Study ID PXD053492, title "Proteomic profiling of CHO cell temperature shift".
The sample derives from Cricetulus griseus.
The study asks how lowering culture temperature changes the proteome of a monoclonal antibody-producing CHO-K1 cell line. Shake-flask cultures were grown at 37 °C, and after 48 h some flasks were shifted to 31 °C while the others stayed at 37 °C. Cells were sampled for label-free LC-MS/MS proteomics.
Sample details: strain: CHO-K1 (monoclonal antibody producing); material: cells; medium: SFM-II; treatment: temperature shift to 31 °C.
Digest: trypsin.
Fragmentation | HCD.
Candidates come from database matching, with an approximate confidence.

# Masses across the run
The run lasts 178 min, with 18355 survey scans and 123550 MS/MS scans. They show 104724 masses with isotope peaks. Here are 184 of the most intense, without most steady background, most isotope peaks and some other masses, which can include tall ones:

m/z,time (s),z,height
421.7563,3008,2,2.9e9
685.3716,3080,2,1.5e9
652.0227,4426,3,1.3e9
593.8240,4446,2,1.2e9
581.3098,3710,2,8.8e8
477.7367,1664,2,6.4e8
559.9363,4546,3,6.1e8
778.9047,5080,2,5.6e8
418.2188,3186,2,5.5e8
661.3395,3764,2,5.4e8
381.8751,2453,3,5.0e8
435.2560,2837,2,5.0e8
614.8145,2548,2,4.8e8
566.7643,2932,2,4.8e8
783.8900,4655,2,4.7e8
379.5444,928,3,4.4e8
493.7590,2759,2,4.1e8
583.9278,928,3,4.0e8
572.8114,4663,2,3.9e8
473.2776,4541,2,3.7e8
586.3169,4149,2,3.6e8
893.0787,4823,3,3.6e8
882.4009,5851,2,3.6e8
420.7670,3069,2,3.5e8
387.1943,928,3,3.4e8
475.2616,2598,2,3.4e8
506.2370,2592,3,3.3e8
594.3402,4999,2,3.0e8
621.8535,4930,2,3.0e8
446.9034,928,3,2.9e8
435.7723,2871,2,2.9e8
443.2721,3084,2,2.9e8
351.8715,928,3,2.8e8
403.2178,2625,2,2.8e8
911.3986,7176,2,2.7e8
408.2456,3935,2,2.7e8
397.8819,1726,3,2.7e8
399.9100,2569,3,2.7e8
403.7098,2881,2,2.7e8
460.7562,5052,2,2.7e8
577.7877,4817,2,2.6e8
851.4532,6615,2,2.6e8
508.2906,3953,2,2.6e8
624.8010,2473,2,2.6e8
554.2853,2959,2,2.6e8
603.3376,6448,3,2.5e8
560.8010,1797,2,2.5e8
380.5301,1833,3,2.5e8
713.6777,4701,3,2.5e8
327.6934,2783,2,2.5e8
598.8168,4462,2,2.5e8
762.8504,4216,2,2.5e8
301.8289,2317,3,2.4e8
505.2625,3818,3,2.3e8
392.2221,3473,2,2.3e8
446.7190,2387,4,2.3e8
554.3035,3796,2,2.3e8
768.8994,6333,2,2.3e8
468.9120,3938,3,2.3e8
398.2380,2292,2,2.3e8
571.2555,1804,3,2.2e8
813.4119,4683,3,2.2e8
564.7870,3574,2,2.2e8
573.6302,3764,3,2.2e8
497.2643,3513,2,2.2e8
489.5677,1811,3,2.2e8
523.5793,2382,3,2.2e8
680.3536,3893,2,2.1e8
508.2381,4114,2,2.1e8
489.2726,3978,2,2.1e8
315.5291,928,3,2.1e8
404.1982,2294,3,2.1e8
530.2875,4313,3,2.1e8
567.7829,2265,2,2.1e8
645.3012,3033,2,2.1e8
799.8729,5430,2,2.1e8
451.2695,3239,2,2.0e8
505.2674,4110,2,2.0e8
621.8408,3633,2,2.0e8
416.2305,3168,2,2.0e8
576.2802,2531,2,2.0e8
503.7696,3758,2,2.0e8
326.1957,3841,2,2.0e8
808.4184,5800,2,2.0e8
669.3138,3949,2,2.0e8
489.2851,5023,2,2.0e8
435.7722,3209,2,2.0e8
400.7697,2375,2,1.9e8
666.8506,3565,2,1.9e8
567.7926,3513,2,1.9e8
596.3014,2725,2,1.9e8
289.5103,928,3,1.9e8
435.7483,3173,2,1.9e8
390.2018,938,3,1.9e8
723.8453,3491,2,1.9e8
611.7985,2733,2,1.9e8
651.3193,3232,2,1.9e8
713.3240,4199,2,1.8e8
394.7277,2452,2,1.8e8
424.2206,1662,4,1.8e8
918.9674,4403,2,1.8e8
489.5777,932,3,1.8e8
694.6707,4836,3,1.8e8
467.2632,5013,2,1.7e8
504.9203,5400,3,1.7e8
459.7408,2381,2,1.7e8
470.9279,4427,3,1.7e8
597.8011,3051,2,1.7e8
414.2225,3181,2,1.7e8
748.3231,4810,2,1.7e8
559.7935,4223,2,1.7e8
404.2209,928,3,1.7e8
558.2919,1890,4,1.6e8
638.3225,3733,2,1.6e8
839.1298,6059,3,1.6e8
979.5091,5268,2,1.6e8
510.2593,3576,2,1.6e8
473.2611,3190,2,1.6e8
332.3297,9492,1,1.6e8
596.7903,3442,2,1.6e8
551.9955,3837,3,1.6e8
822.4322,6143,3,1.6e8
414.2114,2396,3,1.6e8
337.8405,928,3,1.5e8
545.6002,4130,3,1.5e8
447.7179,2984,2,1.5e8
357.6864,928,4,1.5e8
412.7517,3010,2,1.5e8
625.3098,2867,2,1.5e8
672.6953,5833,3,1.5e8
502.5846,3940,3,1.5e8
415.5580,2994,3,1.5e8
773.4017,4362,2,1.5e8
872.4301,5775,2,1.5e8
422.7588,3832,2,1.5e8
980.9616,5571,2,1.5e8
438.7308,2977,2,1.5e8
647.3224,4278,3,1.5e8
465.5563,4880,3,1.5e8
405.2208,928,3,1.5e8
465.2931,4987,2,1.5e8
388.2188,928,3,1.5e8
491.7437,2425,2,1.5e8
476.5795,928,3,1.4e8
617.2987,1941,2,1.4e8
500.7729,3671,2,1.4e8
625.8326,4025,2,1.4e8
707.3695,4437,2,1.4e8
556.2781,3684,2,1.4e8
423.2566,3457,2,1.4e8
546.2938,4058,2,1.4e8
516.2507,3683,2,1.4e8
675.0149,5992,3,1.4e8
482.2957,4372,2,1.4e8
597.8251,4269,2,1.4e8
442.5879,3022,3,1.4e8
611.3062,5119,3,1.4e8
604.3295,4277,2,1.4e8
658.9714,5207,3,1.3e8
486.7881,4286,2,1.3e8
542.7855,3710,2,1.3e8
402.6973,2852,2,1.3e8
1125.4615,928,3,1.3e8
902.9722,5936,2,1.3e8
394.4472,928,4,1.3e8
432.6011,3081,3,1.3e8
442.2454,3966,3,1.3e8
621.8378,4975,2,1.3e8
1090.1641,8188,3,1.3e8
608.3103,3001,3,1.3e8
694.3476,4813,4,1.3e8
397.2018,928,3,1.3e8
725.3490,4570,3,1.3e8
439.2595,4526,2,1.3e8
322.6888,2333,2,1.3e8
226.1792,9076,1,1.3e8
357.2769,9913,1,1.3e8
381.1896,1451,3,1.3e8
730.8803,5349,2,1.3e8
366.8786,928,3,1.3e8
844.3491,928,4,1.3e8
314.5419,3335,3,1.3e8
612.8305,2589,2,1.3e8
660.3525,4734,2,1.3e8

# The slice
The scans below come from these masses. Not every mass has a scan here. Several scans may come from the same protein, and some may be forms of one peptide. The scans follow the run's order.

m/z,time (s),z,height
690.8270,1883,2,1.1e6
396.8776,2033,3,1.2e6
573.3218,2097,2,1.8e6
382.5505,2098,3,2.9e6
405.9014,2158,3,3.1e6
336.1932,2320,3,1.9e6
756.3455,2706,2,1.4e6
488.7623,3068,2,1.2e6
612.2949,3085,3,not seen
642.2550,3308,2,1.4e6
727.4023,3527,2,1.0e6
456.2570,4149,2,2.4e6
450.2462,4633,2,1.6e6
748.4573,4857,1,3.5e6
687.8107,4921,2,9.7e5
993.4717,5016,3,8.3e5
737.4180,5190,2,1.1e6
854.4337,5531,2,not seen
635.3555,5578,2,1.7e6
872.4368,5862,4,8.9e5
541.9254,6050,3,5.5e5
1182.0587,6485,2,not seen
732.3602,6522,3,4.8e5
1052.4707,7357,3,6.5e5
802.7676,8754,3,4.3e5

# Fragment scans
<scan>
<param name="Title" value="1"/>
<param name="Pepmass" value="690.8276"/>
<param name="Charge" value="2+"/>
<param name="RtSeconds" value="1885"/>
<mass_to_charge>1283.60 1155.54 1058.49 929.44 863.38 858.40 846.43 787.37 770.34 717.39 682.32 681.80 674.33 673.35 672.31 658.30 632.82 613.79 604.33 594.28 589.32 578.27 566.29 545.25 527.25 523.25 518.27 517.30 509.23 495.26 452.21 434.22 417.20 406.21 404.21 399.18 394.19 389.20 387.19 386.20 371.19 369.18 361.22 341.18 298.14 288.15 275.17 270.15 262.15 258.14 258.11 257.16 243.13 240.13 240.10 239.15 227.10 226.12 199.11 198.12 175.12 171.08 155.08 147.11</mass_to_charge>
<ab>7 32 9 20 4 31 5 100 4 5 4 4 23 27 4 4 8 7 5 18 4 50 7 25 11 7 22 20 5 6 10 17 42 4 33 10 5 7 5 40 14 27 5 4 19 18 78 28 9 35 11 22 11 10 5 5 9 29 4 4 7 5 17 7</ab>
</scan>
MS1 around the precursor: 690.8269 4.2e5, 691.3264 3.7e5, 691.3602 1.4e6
Suggested sequence: PGAPEAAPGDGAGASR 0.99
What each peak is: y9 at 787.37 | y13++ at 578.27 | y13 at 1155.54 | y10 at 858.40 | b3 at 226.12 | int. APEA at 369.18 | y6 at 518.27 | y11 at 929.44 | int. APE at 298.14 | b7 at 594.28 | b2 at 155.08 | b5 at 452.21 | int. AAP at 240.13 | y12 at 1058.49 | y2 at 262.15 | y1 at 175.12 | y14++ at 613.79 | y15 at 1283.60 | b6 at 523.25 | a7 at 566.29 | a6 at 495.26 | y9++ at 394.19 | prec-NH3++ at 682.32 | y8-H2O at 672.31 | b10 at 863.38 | a3 at 198.12 | y9-NH3 at 770.34

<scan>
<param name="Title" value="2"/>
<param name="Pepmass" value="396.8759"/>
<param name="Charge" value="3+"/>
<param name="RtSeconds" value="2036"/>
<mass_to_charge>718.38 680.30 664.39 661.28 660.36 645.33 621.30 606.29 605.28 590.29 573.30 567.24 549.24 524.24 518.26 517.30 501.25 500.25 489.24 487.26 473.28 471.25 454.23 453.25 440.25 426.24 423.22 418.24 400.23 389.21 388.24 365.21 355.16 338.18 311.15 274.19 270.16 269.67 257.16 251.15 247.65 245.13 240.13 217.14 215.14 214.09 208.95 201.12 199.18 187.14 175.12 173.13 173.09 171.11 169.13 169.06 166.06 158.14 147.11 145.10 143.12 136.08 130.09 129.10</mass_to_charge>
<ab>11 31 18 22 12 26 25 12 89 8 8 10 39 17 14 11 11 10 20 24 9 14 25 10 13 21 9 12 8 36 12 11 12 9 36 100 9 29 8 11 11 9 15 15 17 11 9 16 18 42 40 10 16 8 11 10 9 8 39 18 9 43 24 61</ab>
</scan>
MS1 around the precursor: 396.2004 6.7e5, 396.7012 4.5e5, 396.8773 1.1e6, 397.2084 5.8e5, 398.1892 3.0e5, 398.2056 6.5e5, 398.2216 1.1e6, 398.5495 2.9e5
Suggested sequence: QKDVLSEDVR 0.99
What each peak is: y2 at 274.19 | y5 at 605.28 | y1 at 175.12 | y3 at 389.21 | b4-NH3 at 454.23 | b2-NH3 at 240.13 | b4 at 471.25 | y4 at 518.26 | b3-NH3 at 355.16 | y6 at 718.38 | y4-H2O at 500.25 | b4-H2O at 453.25 | b2 at 257.16

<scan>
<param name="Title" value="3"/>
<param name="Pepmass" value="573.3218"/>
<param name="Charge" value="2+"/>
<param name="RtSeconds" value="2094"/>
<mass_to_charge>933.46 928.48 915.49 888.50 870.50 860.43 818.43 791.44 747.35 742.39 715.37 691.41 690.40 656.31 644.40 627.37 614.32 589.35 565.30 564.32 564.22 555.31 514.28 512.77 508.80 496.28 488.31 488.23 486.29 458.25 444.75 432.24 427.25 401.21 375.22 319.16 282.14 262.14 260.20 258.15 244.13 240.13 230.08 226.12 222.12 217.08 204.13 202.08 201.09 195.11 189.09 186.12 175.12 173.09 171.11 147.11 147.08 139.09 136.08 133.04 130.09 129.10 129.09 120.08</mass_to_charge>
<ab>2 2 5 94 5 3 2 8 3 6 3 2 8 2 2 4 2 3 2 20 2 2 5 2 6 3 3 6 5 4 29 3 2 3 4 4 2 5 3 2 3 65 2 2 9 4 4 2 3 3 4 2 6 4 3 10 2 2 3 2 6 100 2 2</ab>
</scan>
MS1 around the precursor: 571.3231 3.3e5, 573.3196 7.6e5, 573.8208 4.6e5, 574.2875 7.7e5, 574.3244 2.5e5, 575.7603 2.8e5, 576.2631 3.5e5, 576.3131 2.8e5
Suggested sequence: EKPTTTLLDK 0.99
What each peak is: y1-H2O at 129.10 | y8 at 888.50 | b2-H2O at 240.13 | y8++ at 444.75 | prec-H2O++ at 564.32 | y1 at 147.11 | y6 at 690.40 | y7 at 791.44 | y1-NH3 at 130.09 | y9++ at 508.80 | int. PTTTL at 514.28 | y2 at 262.14 | y8-H2O at 870.50 | int. PTTTLL at 627.37 | y3 at 375.22 | y2-H2O at 244.13 | y4 at 488.31 | y5 at 589.35 | b2 at 258.15

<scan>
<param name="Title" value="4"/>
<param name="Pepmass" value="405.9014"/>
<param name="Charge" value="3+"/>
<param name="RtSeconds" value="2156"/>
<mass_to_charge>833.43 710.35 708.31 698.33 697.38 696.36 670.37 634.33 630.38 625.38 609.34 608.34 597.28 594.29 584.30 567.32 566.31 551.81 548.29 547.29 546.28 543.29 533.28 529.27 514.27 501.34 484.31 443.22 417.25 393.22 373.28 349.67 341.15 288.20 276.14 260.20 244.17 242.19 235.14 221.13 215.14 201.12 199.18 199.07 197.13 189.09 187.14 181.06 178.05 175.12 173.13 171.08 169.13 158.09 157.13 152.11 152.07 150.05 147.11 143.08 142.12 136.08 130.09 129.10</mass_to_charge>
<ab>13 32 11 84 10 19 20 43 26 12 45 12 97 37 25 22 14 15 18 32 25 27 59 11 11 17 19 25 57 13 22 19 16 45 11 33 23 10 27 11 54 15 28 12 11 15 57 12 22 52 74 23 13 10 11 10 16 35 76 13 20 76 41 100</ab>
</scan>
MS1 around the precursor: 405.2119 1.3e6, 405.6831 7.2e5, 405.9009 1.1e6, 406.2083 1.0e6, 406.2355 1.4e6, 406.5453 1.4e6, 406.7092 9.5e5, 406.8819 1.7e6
Suggested sequence: LKDTQEQLLK 0.99
What each peak is: y1-H2O at 129.10 | b6-NH3 at 698.33 | y1 at 147.11 | y3++ at 187.14 | y1-NH3 at 130.09 | y2 at 260.20 | y9-NH3++ at 543.29 | y5 at 630.38 | y3 at 373.28 | y4-NH3 at 484.31 | b6-NH3++ at 349.67 | y4 at 501.34 | y9++ at 551.81 | b2 at 242.19

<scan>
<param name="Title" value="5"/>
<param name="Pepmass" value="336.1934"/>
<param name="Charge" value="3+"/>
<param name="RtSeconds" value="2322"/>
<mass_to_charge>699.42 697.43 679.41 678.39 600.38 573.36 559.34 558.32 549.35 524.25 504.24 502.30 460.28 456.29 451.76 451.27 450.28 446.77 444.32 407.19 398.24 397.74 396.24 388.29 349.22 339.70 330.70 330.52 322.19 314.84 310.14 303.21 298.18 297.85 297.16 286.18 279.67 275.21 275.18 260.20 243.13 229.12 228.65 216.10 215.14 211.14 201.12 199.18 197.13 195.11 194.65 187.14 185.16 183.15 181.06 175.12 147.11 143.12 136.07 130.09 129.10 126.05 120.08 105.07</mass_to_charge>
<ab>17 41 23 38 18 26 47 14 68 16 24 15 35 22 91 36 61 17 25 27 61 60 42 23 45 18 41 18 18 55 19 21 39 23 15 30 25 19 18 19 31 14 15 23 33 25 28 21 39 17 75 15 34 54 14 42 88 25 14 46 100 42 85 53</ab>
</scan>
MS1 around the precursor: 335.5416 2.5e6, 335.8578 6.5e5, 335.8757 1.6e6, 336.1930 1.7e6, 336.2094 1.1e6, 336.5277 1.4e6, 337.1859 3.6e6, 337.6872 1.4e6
Suggested sequence: SQIEVFKR 0.99
What each peak is: y7-NH3++ at 451.76 | imm F at 120.08 | y4 at 549.35 | y3 at 450.28 | y1 at 175.12 | y6++ at 396.24 | y5-H2O++ at 330.70 | y5 at 678.39 | b2 at 216.10 | y2 at 303.21 | y4++ at 275.18 | y5++ at 339.70 | prec-NH3+++ at 330.52

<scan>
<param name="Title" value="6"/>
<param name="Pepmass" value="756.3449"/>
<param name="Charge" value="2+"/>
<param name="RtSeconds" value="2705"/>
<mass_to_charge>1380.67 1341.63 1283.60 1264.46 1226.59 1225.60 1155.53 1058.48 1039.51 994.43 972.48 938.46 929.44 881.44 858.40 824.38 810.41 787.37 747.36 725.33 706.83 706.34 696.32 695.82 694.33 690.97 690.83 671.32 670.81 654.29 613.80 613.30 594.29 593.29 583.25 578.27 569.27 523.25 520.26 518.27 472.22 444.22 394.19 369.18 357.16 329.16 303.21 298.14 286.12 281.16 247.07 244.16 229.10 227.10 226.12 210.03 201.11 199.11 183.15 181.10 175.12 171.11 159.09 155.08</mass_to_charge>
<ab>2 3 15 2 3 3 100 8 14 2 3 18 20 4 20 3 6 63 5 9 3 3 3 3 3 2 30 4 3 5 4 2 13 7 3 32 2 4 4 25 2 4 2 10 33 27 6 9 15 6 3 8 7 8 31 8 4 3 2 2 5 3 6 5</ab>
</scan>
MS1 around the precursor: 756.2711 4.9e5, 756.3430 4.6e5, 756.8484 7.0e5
Against scan 1, this peptide measures about 131.03 Da heavier. The peaks in common include that scan's y9, y9++, y10, y11, y12, y13, y13++ and y15. Moved by the same mass: that scan's b2 to 286.12 (b3 here), b3 to 357.16 (b4 here), b5 to 583.25 (b6 here), b6 to 654.29 (b7 here), b7 to 725.33 (b8 here).
Suggested sequence: MPGAPEAAPGDGAGASR 0.99
What each peak is: y13 at 1155.53 | y9 at 787.37 | b4 at 357.16 | y13++ at 578.27 | int. PGA at 226.12 | y16++ at 690.83 | a4 at 329.16 | y6 at 518.27 | y11 at 929.44 | y10 at 858.40 | b3 at 286.12 | y15 at 1283.60 | int. APEA at 369.18 | int. APE at 298.14 | b8 at 725.33 | int. PE at 227.10 | y12 at 1058.48 | b2 at 229.10 | b7 at 654.29 | y1 at 175.12 | int. PG at 155.08 | a2 at 201.11 | int. PGAPEA at 523.25 | y5-NH3 at 444.22 | y14 at 1226.59 | int. PE-CO at 199.11 | b6 at 583.25 | y13-H2O++ at 569.27 | y9++ at 394.19 | b11 at 994.43

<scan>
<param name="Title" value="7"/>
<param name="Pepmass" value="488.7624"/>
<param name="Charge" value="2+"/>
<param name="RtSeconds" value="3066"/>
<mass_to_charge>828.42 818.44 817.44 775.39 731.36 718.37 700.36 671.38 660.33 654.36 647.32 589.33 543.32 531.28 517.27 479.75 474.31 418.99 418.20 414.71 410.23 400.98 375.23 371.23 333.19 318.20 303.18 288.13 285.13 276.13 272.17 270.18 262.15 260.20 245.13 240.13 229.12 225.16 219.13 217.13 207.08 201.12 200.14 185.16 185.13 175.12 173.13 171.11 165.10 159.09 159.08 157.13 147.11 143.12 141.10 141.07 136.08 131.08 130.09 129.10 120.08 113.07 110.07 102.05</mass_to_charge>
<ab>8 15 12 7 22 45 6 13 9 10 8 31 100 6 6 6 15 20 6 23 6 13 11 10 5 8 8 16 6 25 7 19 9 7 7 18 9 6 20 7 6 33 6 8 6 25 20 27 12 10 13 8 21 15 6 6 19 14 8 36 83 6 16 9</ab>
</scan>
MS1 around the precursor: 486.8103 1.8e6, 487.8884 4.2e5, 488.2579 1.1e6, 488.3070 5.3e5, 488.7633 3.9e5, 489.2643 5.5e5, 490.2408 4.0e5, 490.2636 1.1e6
Suggested sequence: GTFQPLSAR 0.99
What each peak is: y5 at 543.32 | imm F at 120.08 | y1 at 175.12 | b7 at 731.36 | b3-H2O at 288.13 | a2 at 131.08 | b2 at 159.08 | y6 at 671.38 | y6-NH3 at 654.36 | y5++ at 272.17 | b2-H2O at 141.07 | y3 at 333.19
Probable second peptide in the scan: TVDADVLSR, 2+, precursor 488.26. Ions: b2 at 201.12 | y2 at 262.15 | y3 at 375.23 | y4 at 474.31 | y5 at 589.33 | y7 at 775.39

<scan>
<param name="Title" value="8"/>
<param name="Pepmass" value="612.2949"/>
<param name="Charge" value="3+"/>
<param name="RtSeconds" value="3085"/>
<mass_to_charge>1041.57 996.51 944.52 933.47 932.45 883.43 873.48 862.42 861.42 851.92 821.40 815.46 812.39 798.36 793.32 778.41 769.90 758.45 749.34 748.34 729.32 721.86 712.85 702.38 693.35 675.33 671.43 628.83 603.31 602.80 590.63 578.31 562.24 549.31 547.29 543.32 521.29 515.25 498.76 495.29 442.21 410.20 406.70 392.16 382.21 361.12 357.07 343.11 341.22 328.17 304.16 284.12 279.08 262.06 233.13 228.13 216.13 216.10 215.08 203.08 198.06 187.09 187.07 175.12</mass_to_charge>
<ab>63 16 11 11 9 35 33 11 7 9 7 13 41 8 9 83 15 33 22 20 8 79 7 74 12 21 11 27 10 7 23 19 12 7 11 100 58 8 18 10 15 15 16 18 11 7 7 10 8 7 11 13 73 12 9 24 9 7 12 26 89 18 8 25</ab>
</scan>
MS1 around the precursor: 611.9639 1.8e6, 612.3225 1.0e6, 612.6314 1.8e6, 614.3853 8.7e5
Suggested sequence: MM[Oxidation]LGETNPADSKPGTIR isolated at M+1 0.90
What each peak is: y5 at 543.32 | y15++ at 778.41 | y14++ at 721.86 | b2 at 279.08 | y10 at 1041.57 | y10++ at 521.29 | y7 at 758.45 | y8 at 873.48 | y12++ at 628.83 | y1 at 175.12 | prec-CH4SO+++ at 590.63 | y11++ at 578.31 | b3 at 392.16 | y15-NH3++ at 769.90 | int. PAD at 284.12 | b2-CH4SO at 215.08 | y13++ at 693.35 | y9 at 944.52 | int. SK at 216.13 | b7 at 793.32 | y16++ at 851.92 | int. GE at 187.07 | b7-CH4SO at 729.32 | int. TN at 216.10 | b3-CH4SO at 328.17
Probable second peptide in the scan: AGVLAHLEEER, 2+, precursor 612.32. Ions: b3 at 228.13 | y2 at 304.16 | b4 at 341.22 | b6 at 549.31 | y4 at 562.24 | y5 at 675.33 | y6 at 812.39 | y7 at 883.43 | y8 at 996.51

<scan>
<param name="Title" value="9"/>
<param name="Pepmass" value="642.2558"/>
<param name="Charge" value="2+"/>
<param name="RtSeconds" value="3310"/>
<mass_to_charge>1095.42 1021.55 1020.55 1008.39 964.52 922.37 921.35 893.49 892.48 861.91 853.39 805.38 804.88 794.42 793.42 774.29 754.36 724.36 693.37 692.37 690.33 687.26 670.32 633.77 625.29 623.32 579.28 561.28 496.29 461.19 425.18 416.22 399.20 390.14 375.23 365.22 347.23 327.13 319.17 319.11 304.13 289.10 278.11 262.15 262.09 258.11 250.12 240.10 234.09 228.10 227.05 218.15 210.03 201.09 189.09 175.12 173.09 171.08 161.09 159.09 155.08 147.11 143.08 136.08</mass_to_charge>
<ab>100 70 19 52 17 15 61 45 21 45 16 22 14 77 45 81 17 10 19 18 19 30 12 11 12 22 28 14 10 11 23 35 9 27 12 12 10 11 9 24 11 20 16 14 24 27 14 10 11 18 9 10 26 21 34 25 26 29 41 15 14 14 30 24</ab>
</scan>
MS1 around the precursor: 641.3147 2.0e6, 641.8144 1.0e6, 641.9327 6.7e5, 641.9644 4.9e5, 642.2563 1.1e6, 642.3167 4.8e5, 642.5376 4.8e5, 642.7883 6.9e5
Suggested sequence: unknown
Several fragments fit a peptide of similar m/z: TC[Carbamidomethyl]GAVTLYPSGR, 2+, precursor 641.31. Ions: y1 at 175.12 | b2 at 262.09 | b3 at 319.11 | y3 at 319.17 | b4 at 390.14 | y4 at 416.22 | y5 at 579.28 | y6 at 692.37 | y7 at 793.42 | y10 at 1020.55

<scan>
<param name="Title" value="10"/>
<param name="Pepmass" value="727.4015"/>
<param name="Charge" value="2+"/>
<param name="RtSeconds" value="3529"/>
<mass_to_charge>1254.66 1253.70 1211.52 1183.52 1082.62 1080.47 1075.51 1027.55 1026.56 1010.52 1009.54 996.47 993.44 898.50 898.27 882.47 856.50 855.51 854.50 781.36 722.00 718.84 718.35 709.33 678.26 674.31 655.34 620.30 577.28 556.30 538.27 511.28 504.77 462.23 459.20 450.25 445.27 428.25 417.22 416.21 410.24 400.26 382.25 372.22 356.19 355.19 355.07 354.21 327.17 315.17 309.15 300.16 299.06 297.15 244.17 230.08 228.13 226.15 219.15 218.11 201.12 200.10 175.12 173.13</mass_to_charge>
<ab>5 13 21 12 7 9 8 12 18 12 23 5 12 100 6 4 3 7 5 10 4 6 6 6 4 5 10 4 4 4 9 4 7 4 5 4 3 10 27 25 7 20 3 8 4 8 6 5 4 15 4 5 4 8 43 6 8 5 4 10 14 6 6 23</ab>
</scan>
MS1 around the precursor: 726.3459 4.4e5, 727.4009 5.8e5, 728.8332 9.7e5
Suggested sequence: SLGGIQPSQTIQPK 0.90
What each peak is: y8 at 898.50 | y2 at 244.17 | a2 at 173.13 | y9-NH3 at 1009.54 | a5 at 400.26 | y9 at 1026.56 | b4 at 315.17 | b2 at 201.12 | y12 at 1253.70 | int. PSQTIQ at 655.34 | b5 at 428.25 | int. LGG at 228.13 | y3-NH3 at 355.19 | y3 at 372.22 | b4-H2O at 297.15 | y9-H2O++ at 504.77 | b5-H2O at 410.24 | y2-H2O at 226.15 | y3-H2O at 354.21 | int. GGIQ at 356.19 | b6 at 556.30

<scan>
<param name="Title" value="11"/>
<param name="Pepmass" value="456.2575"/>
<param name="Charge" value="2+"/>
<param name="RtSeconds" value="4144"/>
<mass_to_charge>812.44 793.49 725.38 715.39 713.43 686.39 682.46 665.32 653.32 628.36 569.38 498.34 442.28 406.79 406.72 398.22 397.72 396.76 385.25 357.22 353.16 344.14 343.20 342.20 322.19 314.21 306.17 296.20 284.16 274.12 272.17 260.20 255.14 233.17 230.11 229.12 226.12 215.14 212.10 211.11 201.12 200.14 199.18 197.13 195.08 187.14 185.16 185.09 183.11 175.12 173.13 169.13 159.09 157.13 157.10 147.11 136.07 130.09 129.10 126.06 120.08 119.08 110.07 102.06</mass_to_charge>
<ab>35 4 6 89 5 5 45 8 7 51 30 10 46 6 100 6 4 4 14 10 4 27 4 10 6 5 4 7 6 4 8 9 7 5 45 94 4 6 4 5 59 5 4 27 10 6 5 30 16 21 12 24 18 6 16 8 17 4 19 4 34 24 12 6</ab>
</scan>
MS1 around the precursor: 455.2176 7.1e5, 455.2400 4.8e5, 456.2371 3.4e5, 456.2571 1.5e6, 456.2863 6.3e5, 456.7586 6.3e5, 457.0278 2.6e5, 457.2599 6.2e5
Suggested sequence: VPSWGPLR 0.98
What each peak is: y7++ at 406.72 | y6 at 715.39 | y5 at 628.36 | y4 at 442.28 | y7 at 812.44 | b2 at 197.13 | a2 at 169.13 | y1 at 175.12 | imm W at 159.09 | y3 at 385.25 | b3 at 284.16 | y5-NH3++ at 306.17 | y7-H2O++ at 397.72
Probable second peptide in the scan: TQLALLPR, 2+, precursor 456.29. Ions: b2 at 230.11 | y2 at 272.17 | b3 at 343.20 | y4 at 498.34 | y5 at 569.38 | y6 at 682.46

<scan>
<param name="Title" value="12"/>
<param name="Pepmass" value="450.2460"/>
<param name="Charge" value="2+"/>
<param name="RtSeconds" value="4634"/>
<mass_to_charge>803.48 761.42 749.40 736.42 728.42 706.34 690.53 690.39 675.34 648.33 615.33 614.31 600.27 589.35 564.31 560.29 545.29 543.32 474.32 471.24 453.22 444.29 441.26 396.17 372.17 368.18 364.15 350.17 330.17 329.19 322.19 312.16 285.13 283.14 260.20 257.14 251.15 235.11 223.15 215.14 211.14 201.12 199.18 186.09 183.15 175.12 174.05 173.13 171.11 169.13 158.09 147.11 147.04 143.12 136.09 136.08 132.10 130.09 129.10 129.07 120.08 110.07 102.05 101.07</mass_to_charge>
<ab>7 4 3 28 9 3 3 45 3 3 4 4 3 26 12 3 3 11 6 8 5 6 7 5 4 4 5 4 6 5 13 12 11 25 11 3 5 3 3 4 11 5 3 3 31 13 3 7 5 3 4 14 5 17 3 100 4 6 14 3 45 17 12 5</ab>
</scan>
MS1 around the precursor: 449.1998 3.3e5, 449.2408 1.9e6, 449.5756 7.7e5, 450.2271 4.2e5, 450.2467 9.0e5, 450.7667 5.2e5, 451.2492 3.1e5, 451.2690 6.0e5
Suggested sequence: YFDTLLK 0.85
What each peak is: imm Y at 136.08 | imm F at 120.08 | y6 at 736.42 | y5 at 589.35 | a2 at 283.14 | y1 at 147.11 | y1-H2O at 129.10 | int. DTL-H2O at 312.16 | y2 at 260.20 | int. DTL at 330.17 | y1-NH3 at 130.09 | y4 at 474.32 | int. FDT at 364.15

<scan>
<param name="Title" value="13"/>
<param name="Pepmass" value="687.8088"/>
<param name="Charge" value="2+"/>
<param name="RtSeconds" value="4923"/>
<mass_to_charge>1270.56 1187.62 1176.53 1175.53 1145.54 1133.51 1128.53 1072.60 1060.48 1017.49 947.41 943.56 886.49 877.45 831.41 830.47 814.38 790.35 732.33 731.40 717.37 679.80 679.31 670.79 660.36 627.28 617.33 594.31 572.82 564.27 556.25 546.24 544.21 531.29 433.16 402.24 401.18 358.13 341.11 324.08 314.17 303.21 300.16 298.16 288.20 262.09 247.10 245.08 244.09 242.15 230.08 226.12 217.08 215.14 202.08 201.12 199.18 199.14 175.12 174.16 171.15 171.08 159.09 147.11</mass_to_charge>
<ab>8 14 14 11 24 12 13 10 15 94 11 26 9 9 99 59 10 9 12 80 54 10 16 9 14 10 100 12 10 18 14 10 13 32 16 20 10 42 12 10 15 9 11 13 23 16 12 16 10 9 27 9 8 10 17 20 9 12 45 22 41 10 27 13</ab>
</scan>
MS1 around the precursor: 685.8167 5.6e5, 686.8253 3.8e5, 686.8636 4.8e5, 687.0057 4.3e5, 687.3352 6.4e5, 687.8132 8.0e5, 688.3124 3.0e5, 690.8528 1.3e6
Suggested sequence: NDQWNWENIR 0.99
What each peak is: y6 at 831.41 | y7 at 1017.49 | y5 at 717.37 | y1 at 175.12 | b3 at 358.13 | y4 at 531.29 | b2 at 230.08 | imm W at 159.09 | y8 at 1145.54 | y2 at 288.20 | y3 at 402.24 | y8-H2O++ at 564.27 | a2 at 202.08 | b4 at 544.21 | b3-NH3 at 341.11 | int. DQ at 244.09 | y6-NH3 at 814.38

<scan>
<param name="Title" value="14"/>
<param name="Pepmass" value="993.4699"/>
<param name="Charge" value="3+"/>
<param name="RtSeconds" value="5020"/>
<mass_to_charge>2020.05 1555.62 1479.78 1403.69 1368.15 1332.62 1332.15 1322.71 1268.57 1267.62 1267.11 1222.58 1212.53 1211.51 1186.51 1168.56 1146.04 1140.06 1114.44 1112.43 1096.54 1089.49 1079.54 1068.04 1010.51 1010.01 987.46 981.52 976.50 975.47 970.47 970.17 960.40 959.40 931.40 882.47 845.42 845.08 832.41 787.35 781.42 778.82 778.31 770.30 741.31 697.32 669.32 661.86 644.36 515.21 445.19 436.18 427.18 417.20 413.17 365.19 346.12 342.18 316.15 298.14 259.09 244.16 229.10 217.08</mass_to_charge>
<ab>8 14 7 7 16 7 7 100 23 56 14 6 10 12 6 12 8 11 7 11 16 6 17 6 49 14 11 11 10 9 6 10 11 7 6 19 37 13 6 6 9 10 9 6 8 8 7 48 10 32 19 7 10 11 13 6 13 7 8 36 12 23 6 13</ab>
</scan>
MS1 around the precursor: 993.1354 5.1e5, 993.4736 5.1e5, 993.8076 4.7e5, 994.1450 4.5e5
Suggested sequence: VSEEPTGSGDPEADQ[Deamidated]GVPMLVTHGTELPK 0.60
What each peak is: y12 at 1322.71 | y25++ at 1267.62 | y19++ at 1010.51 | y12++ at 661.86 | b3-H2O at 298.14 | int. PTGSGD at 515.21 | y2 at 244.16 | y8 at 882.47 | b4 at 445.19 | b27++ at 1368.15 | y21++ at 1096.54 | int. SEE at 346.12 | int. SE at 217.08 | int. DPEA at 413.17 | int. EE at 259.09 | y23++ at 1168.56 | y9 at 981.52 | y22++ at 1140.06 | a4 at 417.20 | prec-H2O+++ at 987.46 | y6 at 644.36 | b4-H2O at 427.18 | y7 at 781.42 | b3 at 316.15 | int. PML at 342.18 | y26++ at 1332.15 | b10 at 959.40 | b8 at 787.35 | a10 at 931.40 | y20++ at 1068.04 | int. PM at 229.10

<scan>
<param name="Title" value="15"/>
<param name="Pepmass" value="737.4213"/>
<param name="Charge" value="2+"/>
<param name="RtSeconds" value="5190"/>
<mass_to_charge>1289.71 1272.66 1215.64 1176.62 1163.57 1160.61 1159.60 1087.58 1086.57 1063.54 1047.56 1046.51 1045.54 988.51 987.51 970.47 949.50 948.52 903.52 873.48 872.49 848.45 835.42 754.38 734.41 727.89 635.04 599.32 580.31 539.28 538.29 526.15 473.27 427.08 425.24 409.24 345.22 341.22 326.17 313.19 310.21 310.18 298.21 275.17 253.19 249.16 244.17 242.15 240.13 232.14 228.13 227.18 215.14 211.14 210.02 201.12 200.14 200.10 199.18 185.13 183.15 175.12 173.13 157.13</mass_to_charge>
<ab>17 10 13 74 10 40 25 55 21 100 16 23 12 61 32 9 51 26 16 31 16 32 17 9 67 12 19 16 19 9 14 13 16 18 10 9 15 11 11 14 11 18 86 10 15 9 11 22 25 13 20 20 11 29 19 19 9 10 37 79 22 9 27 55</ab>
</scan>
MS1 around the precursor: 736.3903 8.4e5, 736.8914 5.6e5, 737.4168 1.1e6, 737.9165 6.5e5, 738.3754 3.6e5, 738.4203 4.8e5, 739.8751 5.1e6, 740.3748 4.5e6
Suggested sequence: ALIINTNPVEVYK 0.90
What each peak is: y9 at 1063.54 | b3 at 298.21 | b2 at 185.13 | y10 at 1176.62 | y6 at 734.41 | a2 at 157.13 | y8 at 949.50 | int. LI-CO at 199.18 | y7 at 848.45 | y10-NH3 at 1159.60 | y9-NH3 at 1046.51 | int. IN at 228.13 | int. LI at 227.18 | y10-NH3++ at 580.31 | y2 at 310.18 | y11 at 1289.71 | y4 at 538.29 | int. IIN at 341.22 | int. PVE at 326.17 | int. PVEV at 425.24 | int. IN-CO at 200.14 | y3 at 409.24

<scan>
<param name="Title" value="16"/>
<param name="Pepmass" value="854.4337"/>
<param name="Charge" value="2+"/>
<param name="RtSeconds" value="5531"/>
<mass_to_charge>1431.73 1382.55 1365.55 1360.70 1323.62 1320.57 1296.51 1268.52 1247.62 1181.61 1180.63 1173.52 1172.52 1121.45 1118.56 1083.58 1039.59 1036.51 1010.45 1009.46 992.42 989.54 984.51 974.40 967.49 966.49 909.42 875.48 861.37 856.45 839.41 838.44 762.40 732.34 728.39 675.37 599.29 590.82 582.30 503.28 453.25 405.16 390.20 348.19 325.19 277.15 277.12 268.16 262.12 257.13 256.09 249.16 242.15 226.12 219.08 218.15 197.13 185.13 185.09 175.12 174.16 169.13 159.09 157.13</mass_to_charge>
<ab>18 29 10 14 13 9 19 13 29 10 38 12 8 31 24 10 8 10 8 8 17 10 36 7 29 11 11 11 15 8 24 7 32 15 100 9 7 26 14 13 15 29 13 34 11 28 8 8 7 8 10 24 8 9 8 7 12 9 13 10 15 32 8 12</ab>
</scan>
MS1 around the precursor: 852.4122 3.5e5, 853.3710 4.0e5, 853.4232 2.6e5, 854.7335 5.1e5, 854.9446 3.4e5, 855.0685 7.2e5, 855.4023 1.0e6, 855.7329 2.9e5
Suggested sequence: LYALEENLSSELQAK 0.90
What each peak is: b3 at 348.19 | y7 at 762.40 | y11 at 1247.62 | b2 at 277.15 | a2 at 249.16 | y10 at 1118.56 | y13 at 1431.73 | y12 at 1360.70 | y8 at 875.48 | y6 at 675.37 | y2 at 218.15

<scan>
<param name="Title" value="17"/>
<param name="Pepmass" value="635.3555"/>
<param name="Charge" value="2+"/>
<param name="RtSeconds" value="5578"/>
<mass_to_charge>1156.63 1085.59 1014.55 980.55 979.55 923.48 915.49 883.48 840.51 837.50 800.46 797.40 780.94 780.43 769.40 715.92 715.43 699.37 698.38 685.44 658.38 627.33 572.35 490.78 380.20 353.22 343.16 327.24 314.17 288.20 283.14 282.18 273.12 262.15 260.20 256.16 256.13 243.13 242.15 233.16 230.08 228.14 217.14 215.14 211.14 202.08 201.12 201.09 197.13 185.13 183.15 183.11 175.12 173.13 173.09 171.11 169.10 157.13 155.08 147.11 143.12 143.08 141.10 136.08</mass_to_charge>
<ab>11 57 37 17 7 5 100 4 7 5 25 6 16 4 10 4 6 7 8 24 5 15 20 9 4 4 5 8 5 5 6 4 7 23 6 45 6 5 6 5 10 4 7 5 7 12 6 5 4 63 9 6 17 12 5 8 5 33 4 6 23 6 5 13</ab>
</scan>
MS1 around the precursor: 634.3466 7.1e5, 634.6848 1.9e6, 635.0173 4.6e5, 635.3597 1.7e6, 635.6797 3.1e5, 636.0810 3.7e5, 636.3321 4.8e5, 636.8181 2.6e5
Suggested sequence: LAAVDDINAVLR 0.90
What each peak is: y8 at 915.49 | b2 at 185.13 | y10 at 1085.59 | b3 at 256.16 | y9 at 1014.55 | a2 at 157.13 | y7 at 800.46 | y6 at 685.44 | int. AV-CO at 143.12 | y5 at 572.35 | y1 at 175.12 | y11 at 1156.63 | int. AV at 171.11 | b7 at 698.38 | int. AAV at 242.15 | int. AA at 143.08 | int. DIN at 343.16 | y2 at 288.20 | int. IN at 228.14

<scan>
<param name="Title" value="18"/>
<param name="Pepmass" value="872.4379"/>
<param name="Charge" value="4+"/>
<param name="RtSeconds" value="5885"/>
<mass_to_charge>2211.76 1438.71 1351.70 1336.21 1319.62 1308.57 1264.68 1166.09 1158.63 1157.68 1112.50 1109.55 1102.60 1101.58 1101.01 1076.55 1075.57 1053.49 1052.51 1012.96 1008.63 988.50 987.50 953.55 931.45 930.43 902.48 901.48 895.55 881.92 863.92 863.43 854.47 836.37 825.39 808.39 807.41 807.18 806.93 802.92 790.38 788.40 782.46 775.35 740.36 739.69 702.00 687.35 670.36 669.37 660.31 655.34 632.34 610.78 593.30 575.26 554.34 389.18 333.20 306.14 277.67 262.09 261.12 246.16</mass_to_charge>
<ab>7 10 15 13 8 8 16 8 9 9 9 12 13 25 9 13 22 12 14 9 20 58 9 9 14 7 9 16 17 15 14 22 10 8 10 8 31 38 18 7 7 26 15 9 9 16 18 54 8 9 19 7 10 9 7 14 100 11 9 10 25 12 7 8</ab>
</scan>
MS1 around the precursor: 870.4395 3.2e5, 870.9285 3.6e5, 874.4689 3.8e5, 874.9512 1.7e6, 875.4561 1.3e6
Suggested sequence: C[Carbamidomethyl]TPPIEASQC[Carbamidomethyl]HEAVLTDNVNQLLLLDPPGKR isolated at M+1 0.40 or C[Carbamidomethyl]TPPIEASQ[Deamidated]C[Carbamidomethyl]HEAVLTDNVNQLLLLDPPGKR 0.10
Either deamidation, or the instrument picked a heavier isotope.
What each peak is for the first candidate: y5 at 554.34 | y29++++ isotope at 807.18 | y5++ at 277.67 | y29+++ at 1075.57 | y9 at 1008.63 | y29++++ at 806.93 | y8 at 895.55 | y7 at 782.46 | b19-NH3++ at 1053.49 | b2 at 262.09 | y6 at 669.37 | y17++ at 953.55

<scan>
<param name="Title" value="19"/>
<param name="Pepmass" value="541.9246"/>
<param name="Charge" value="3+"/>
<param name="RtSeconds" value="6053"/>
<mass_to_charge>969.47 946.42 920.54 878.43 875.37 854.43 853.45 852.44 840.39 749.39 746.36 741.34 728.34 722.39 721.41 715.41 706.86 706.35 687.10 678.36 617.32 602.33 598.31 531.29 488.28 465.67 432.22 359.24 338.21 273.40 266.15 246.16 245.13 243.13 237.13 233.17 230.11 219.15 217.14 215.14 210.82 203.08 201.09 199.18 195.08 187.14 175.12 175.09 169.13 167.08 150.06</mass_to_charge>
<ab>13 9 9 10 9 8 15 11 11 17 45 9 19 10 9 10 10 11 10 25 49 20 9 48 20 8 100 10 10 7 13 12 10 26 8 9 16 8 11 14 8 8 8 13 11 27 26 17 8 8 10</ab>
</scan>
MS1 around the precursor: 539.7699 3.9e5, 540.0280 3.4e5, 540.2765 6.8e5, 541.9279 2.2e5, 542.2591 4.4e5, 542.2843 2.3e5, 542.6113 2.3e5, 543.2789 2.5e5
Suggested sequence: AMTLEEAEAFVGAER 0.99
What each peak is: y4 at 432.22 | y5 at 531.29 | y1 at 175.12 | y6 at 678.36 | y7 at 749.39 | a2 at 175.09 | y5++ at 266.15 | y8 at 878.43 | b8 at 875.37 | b9 at 946.42 | b2 at 203.08

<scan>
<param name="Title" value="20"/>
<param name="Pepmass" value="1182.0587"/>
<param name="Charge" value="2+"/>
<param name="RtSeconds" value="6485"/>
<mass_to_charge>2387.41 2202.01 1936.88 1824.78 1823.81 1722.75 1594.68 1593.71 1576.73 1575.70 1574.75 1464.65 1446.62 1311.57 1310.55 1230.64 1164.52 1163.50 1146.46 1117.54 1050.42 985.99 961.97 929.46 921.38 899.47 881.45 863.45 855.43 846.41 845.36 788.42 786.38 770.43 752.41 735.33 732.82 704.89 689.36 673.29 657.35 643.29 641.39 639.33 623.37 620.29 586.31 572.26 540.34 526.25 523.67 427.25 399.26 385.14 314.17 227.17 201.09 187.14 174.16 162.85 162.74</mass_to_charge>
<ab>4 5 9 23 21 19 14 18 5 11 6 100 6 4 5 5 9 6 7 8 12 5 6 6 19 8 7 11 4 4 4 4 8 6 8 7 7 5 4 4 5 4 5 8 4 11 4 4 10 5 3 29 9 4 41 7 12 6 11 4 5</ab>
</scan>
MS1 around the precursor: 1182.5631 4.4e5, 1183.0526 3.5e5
Suggested sequence: AELLLTEEPGFLEGEDGEDTAK 0.99
What each peak is: y14 at 1464.65 | b3 at 314.17 | b4 at 427.25 | y17 at 1823.81 | y16 at 1722.75 | y9 at 921.38 | y15 at 1593.71 | b2 at 201.09 | y10 at 1050.42 | y6 at 620.29 | y15-H2O at 1575.70 | b5 at 540.34 | a4 at 399.26 | y18 at 1936.88 | b8 at 899.47 | b7-H2O at 752.41 | int. LL at 227.17 | y11-NH3 at 1146.46 | y7 at 735.33 | y14++ at 732.82 | b8-H2O at 881.45 | y11 at 1163.50 | y14-H2O at 1446.62 | b7 at 770.43 | y12 at 1310.55 | b6 at 641.39 | b6-H2O at 623.37

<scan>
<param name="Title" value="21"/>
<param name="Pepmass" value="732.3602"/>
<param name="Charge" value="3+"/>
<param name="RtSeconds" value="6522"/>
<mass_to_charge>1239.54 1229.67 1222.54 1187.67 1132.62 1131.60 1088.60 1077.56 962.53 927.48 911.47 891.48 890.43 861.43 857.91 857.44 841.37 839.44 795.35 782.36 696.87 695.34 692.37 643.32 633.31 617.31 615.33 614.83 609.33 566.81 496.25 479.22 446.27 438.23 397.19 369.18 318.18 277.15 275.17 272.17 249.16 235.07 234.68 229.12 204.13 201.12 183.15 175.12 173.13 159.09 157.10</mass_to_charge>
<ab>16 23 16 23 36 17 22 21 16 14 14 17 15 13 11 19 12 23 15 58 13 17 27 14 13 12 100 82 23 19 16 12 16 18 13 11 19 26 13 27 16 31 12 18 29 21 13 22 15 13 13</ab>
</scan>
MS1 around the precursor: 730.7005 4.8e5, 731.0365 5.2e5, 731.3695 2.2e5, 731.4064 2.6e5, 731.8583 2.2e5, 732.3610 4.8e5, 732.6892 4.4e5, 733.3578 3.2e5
Suggested sequence: NPNAVLTFVDDNLSQEYQK 0.99
What each peak is: y6 at 782.36 | b7-H2O at 692.37 | b8-H2O at 839.44 | b6 at 609.33 | b8 at 857.44 | y3 at 438.23 | y5 at 695.34 | b5 at 496.25 | y10-NH3 at 1222.54 | y10 at 1239.54 | y2 at 275.17 | b4 at 397.19 | b5-NH3 at 479.22

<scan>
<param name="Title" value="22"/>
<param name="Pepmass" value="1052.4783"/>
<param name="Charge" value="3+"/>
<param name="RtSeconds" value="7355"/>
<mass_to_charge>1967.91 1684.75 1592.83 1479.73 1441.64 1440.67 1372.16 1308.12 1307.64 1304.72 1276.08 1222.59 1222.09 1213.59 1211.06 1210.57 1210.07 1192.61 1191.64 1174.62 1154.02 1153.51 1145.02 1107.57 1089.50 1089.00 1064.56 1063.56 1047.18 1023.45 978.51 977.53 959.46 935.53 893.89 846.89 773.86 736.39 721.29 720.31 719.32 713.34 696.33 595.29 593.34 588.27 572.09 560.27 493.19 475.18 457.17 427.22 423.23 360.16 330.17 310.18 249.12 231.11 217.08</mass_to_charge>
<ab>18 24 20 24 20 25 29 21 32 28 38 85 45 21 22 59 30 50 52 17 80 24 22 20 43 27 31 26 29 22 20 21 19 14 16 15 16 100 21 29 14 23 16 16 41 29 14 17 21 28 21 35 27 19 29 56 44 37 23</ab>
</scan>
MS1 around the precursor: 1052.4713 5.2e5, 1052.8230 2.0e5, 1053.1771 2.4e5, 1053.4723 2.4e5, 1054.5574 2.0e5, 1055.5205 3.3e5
Suggested sequence: EFTDLMIEMEDQTN[Deamidated]DVHEAGIPTLDYK 0.45 or EFTDLMIEMEDQ[Deamidated]TNDVHEAGIPTLDYK 0.20 or EFTDLMIEMEDQTNDVHEAGIPTLDYK isolated at M+1 0.10
What each peak is for the first candidate: y6 at 736.39 | y21++ isotope at 1210.57 | y2 at 310.18 | a2 at 249.12 | y19++ isotope at 1089.50 | int. PTLD at 427.22 | y21++ at 1210.07 | b5-H2O at 588.27 | int. TDL at 330.17 | b4-H2O at 475.18 | y19++ at 1089.00 | y20++ at 1153.51 | y18++ at 1023.45 | b4 at 493.19 | y9 at 977.53 | b3-H2O at 360.16

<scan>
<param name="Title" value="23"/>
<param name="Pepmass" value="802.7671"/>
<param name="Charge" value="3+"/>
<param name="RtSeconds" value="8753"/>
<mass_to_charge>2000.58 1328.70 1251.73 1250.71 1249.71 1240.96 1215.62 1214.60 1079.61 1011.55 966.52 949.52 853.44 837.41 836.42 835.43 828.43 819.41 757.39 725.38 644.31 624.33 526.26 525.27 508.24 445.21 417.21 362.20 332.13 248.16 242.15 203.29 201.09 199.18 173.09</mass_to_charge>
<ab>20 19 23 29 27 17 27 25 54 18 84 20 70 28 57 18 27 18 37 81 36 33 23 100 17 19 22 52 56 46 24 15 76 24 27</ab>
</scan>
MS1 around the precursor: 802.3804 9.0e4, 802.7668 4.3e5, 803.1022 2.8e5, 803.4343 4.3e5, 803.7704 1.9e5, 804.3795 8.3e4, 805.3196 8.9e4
Suggested sequence: AEMLQALASLEGILLQTVYNTK 0.99
What each peak is: y4 at 525.27 | y8 at 966.52 | y6 at 725.38 | b2 at 201.09 | y7 at 853.44 | b3 at 332.13 | y9 at 1079.61 | y3 at 362.20 | y2 at 248.16 | b7 at 757.39 | b6 at 644.31 | y5 at 624.33 | y11 isotope at 1250.71 | b8 at 828.43 | a2 at 173.09 | y11 at 1249.71 | b12 at 1214.60 | int. LQ at 242.15 | b4 at 445.21 | y7-H2O at 835.43 | y4-NH3 at 508.24

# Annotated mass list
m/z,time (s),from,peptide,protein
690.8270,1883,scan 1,PGAPEAAPGDGAGASR,Rock2
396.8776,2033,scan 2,QKDVLSEDVR,Rock2
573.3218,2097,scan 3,EKPTTTLLDK,Ilf3
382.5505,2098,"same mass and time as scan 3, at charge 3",EKPTTTLLDK,Ilf3
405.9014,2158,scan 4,LKDTQEQLLK,Rock2
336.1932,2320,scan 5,SQIEVFKR,Naga
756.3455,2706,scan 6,MPGAPEAAPGDGAGASR,Rock2
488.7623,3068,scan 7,GTFQPLSAR,Wdr46
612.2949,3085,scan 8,MM[Oxidation]LGETNPADSKPGTIR isolated at M+1,Nucleoside diphosphate kinase (G3HBD3)
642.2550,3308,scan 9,unknown,-
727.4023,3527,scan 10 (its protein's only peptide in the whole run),SLGGIQPSQTIQPK,Cyclin dependent kinase 13 (A0A8C2MQN1) (rests on one peptide)
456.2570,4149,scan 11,VPSWGPLR,Ilf3
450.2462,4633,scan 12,YFDTLLK,Iqgap2
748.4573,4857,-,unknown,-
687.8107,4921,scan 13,NDQWNWENIR,Rock2
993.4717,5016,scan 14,VSEEPTGSGDPEADQ[Deamidated]GVPMLVTHGTELPK (uncertain),"R3hcc1, if the peptide is right"
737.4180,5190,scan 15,ALIINTNPVEVYK,Iqgap2
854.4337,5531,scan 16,LYALEENLSSELQAK,Rock2
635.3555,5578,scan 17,LAAVDDINAVLR,Iqgap2
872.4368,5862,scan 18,C[Carbamidomethyl]TPPIEASQC[Carbamidomethyl]HEAVLTDNVNQLLLLDPPGKR isolated at M+1 (only a guess),"Plxnb2, if the peptide is right"
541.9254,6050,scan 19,AMTLEEAEAFVGAER,Plxnb2
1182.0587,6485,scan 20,AELLLTEEPGFLEGEDGEDTAK,Wdr46
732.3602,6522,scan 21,NPNAVLTFVDDNLSQEYQK,Iqgap2
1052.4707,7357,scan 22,EFTDLMIEMEDQTN[Deamidated]DVHEAGIPTLDYK (only a guess),"Plxnb2, if the peptide is right"
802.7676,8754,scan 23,AEMLQALASLEGILLQTVYNTK,Hspg2

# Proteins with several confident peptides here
- Scans 1, 2, 4, 6, 13 and 16: 6 peptides of Rho-associated protein kinase (Rock2, A0A8C2MBP2). These scans cover residues 10-26, 356-365, 449-463, 781-790 and 996-1005 of its 1388 residues.
- Scans 3 and 11: 2 peptides of Interleukin enhancer-binding factor 3 isoform X1 (Ilf3, A0A9J7FV24). These scans cover residues 136-145 and 258-265 of its 918 residues.
- Scans 7 and 20: 2 peptides of WD repeat-containing protein 46 (Wdr46, A0A9J7J6X9). These scans cover residues 149-170 and 390-398 of its 611 residues.
- Scans 12, 15, 17 and 21: 4 peptides of IQ motif containing GTPase activating protein 2 (Iqgap2, A0A8C2MQW5). These scans cover residues 239-257, 304-315, 579-585 and 997-1009 of its 1575 residues.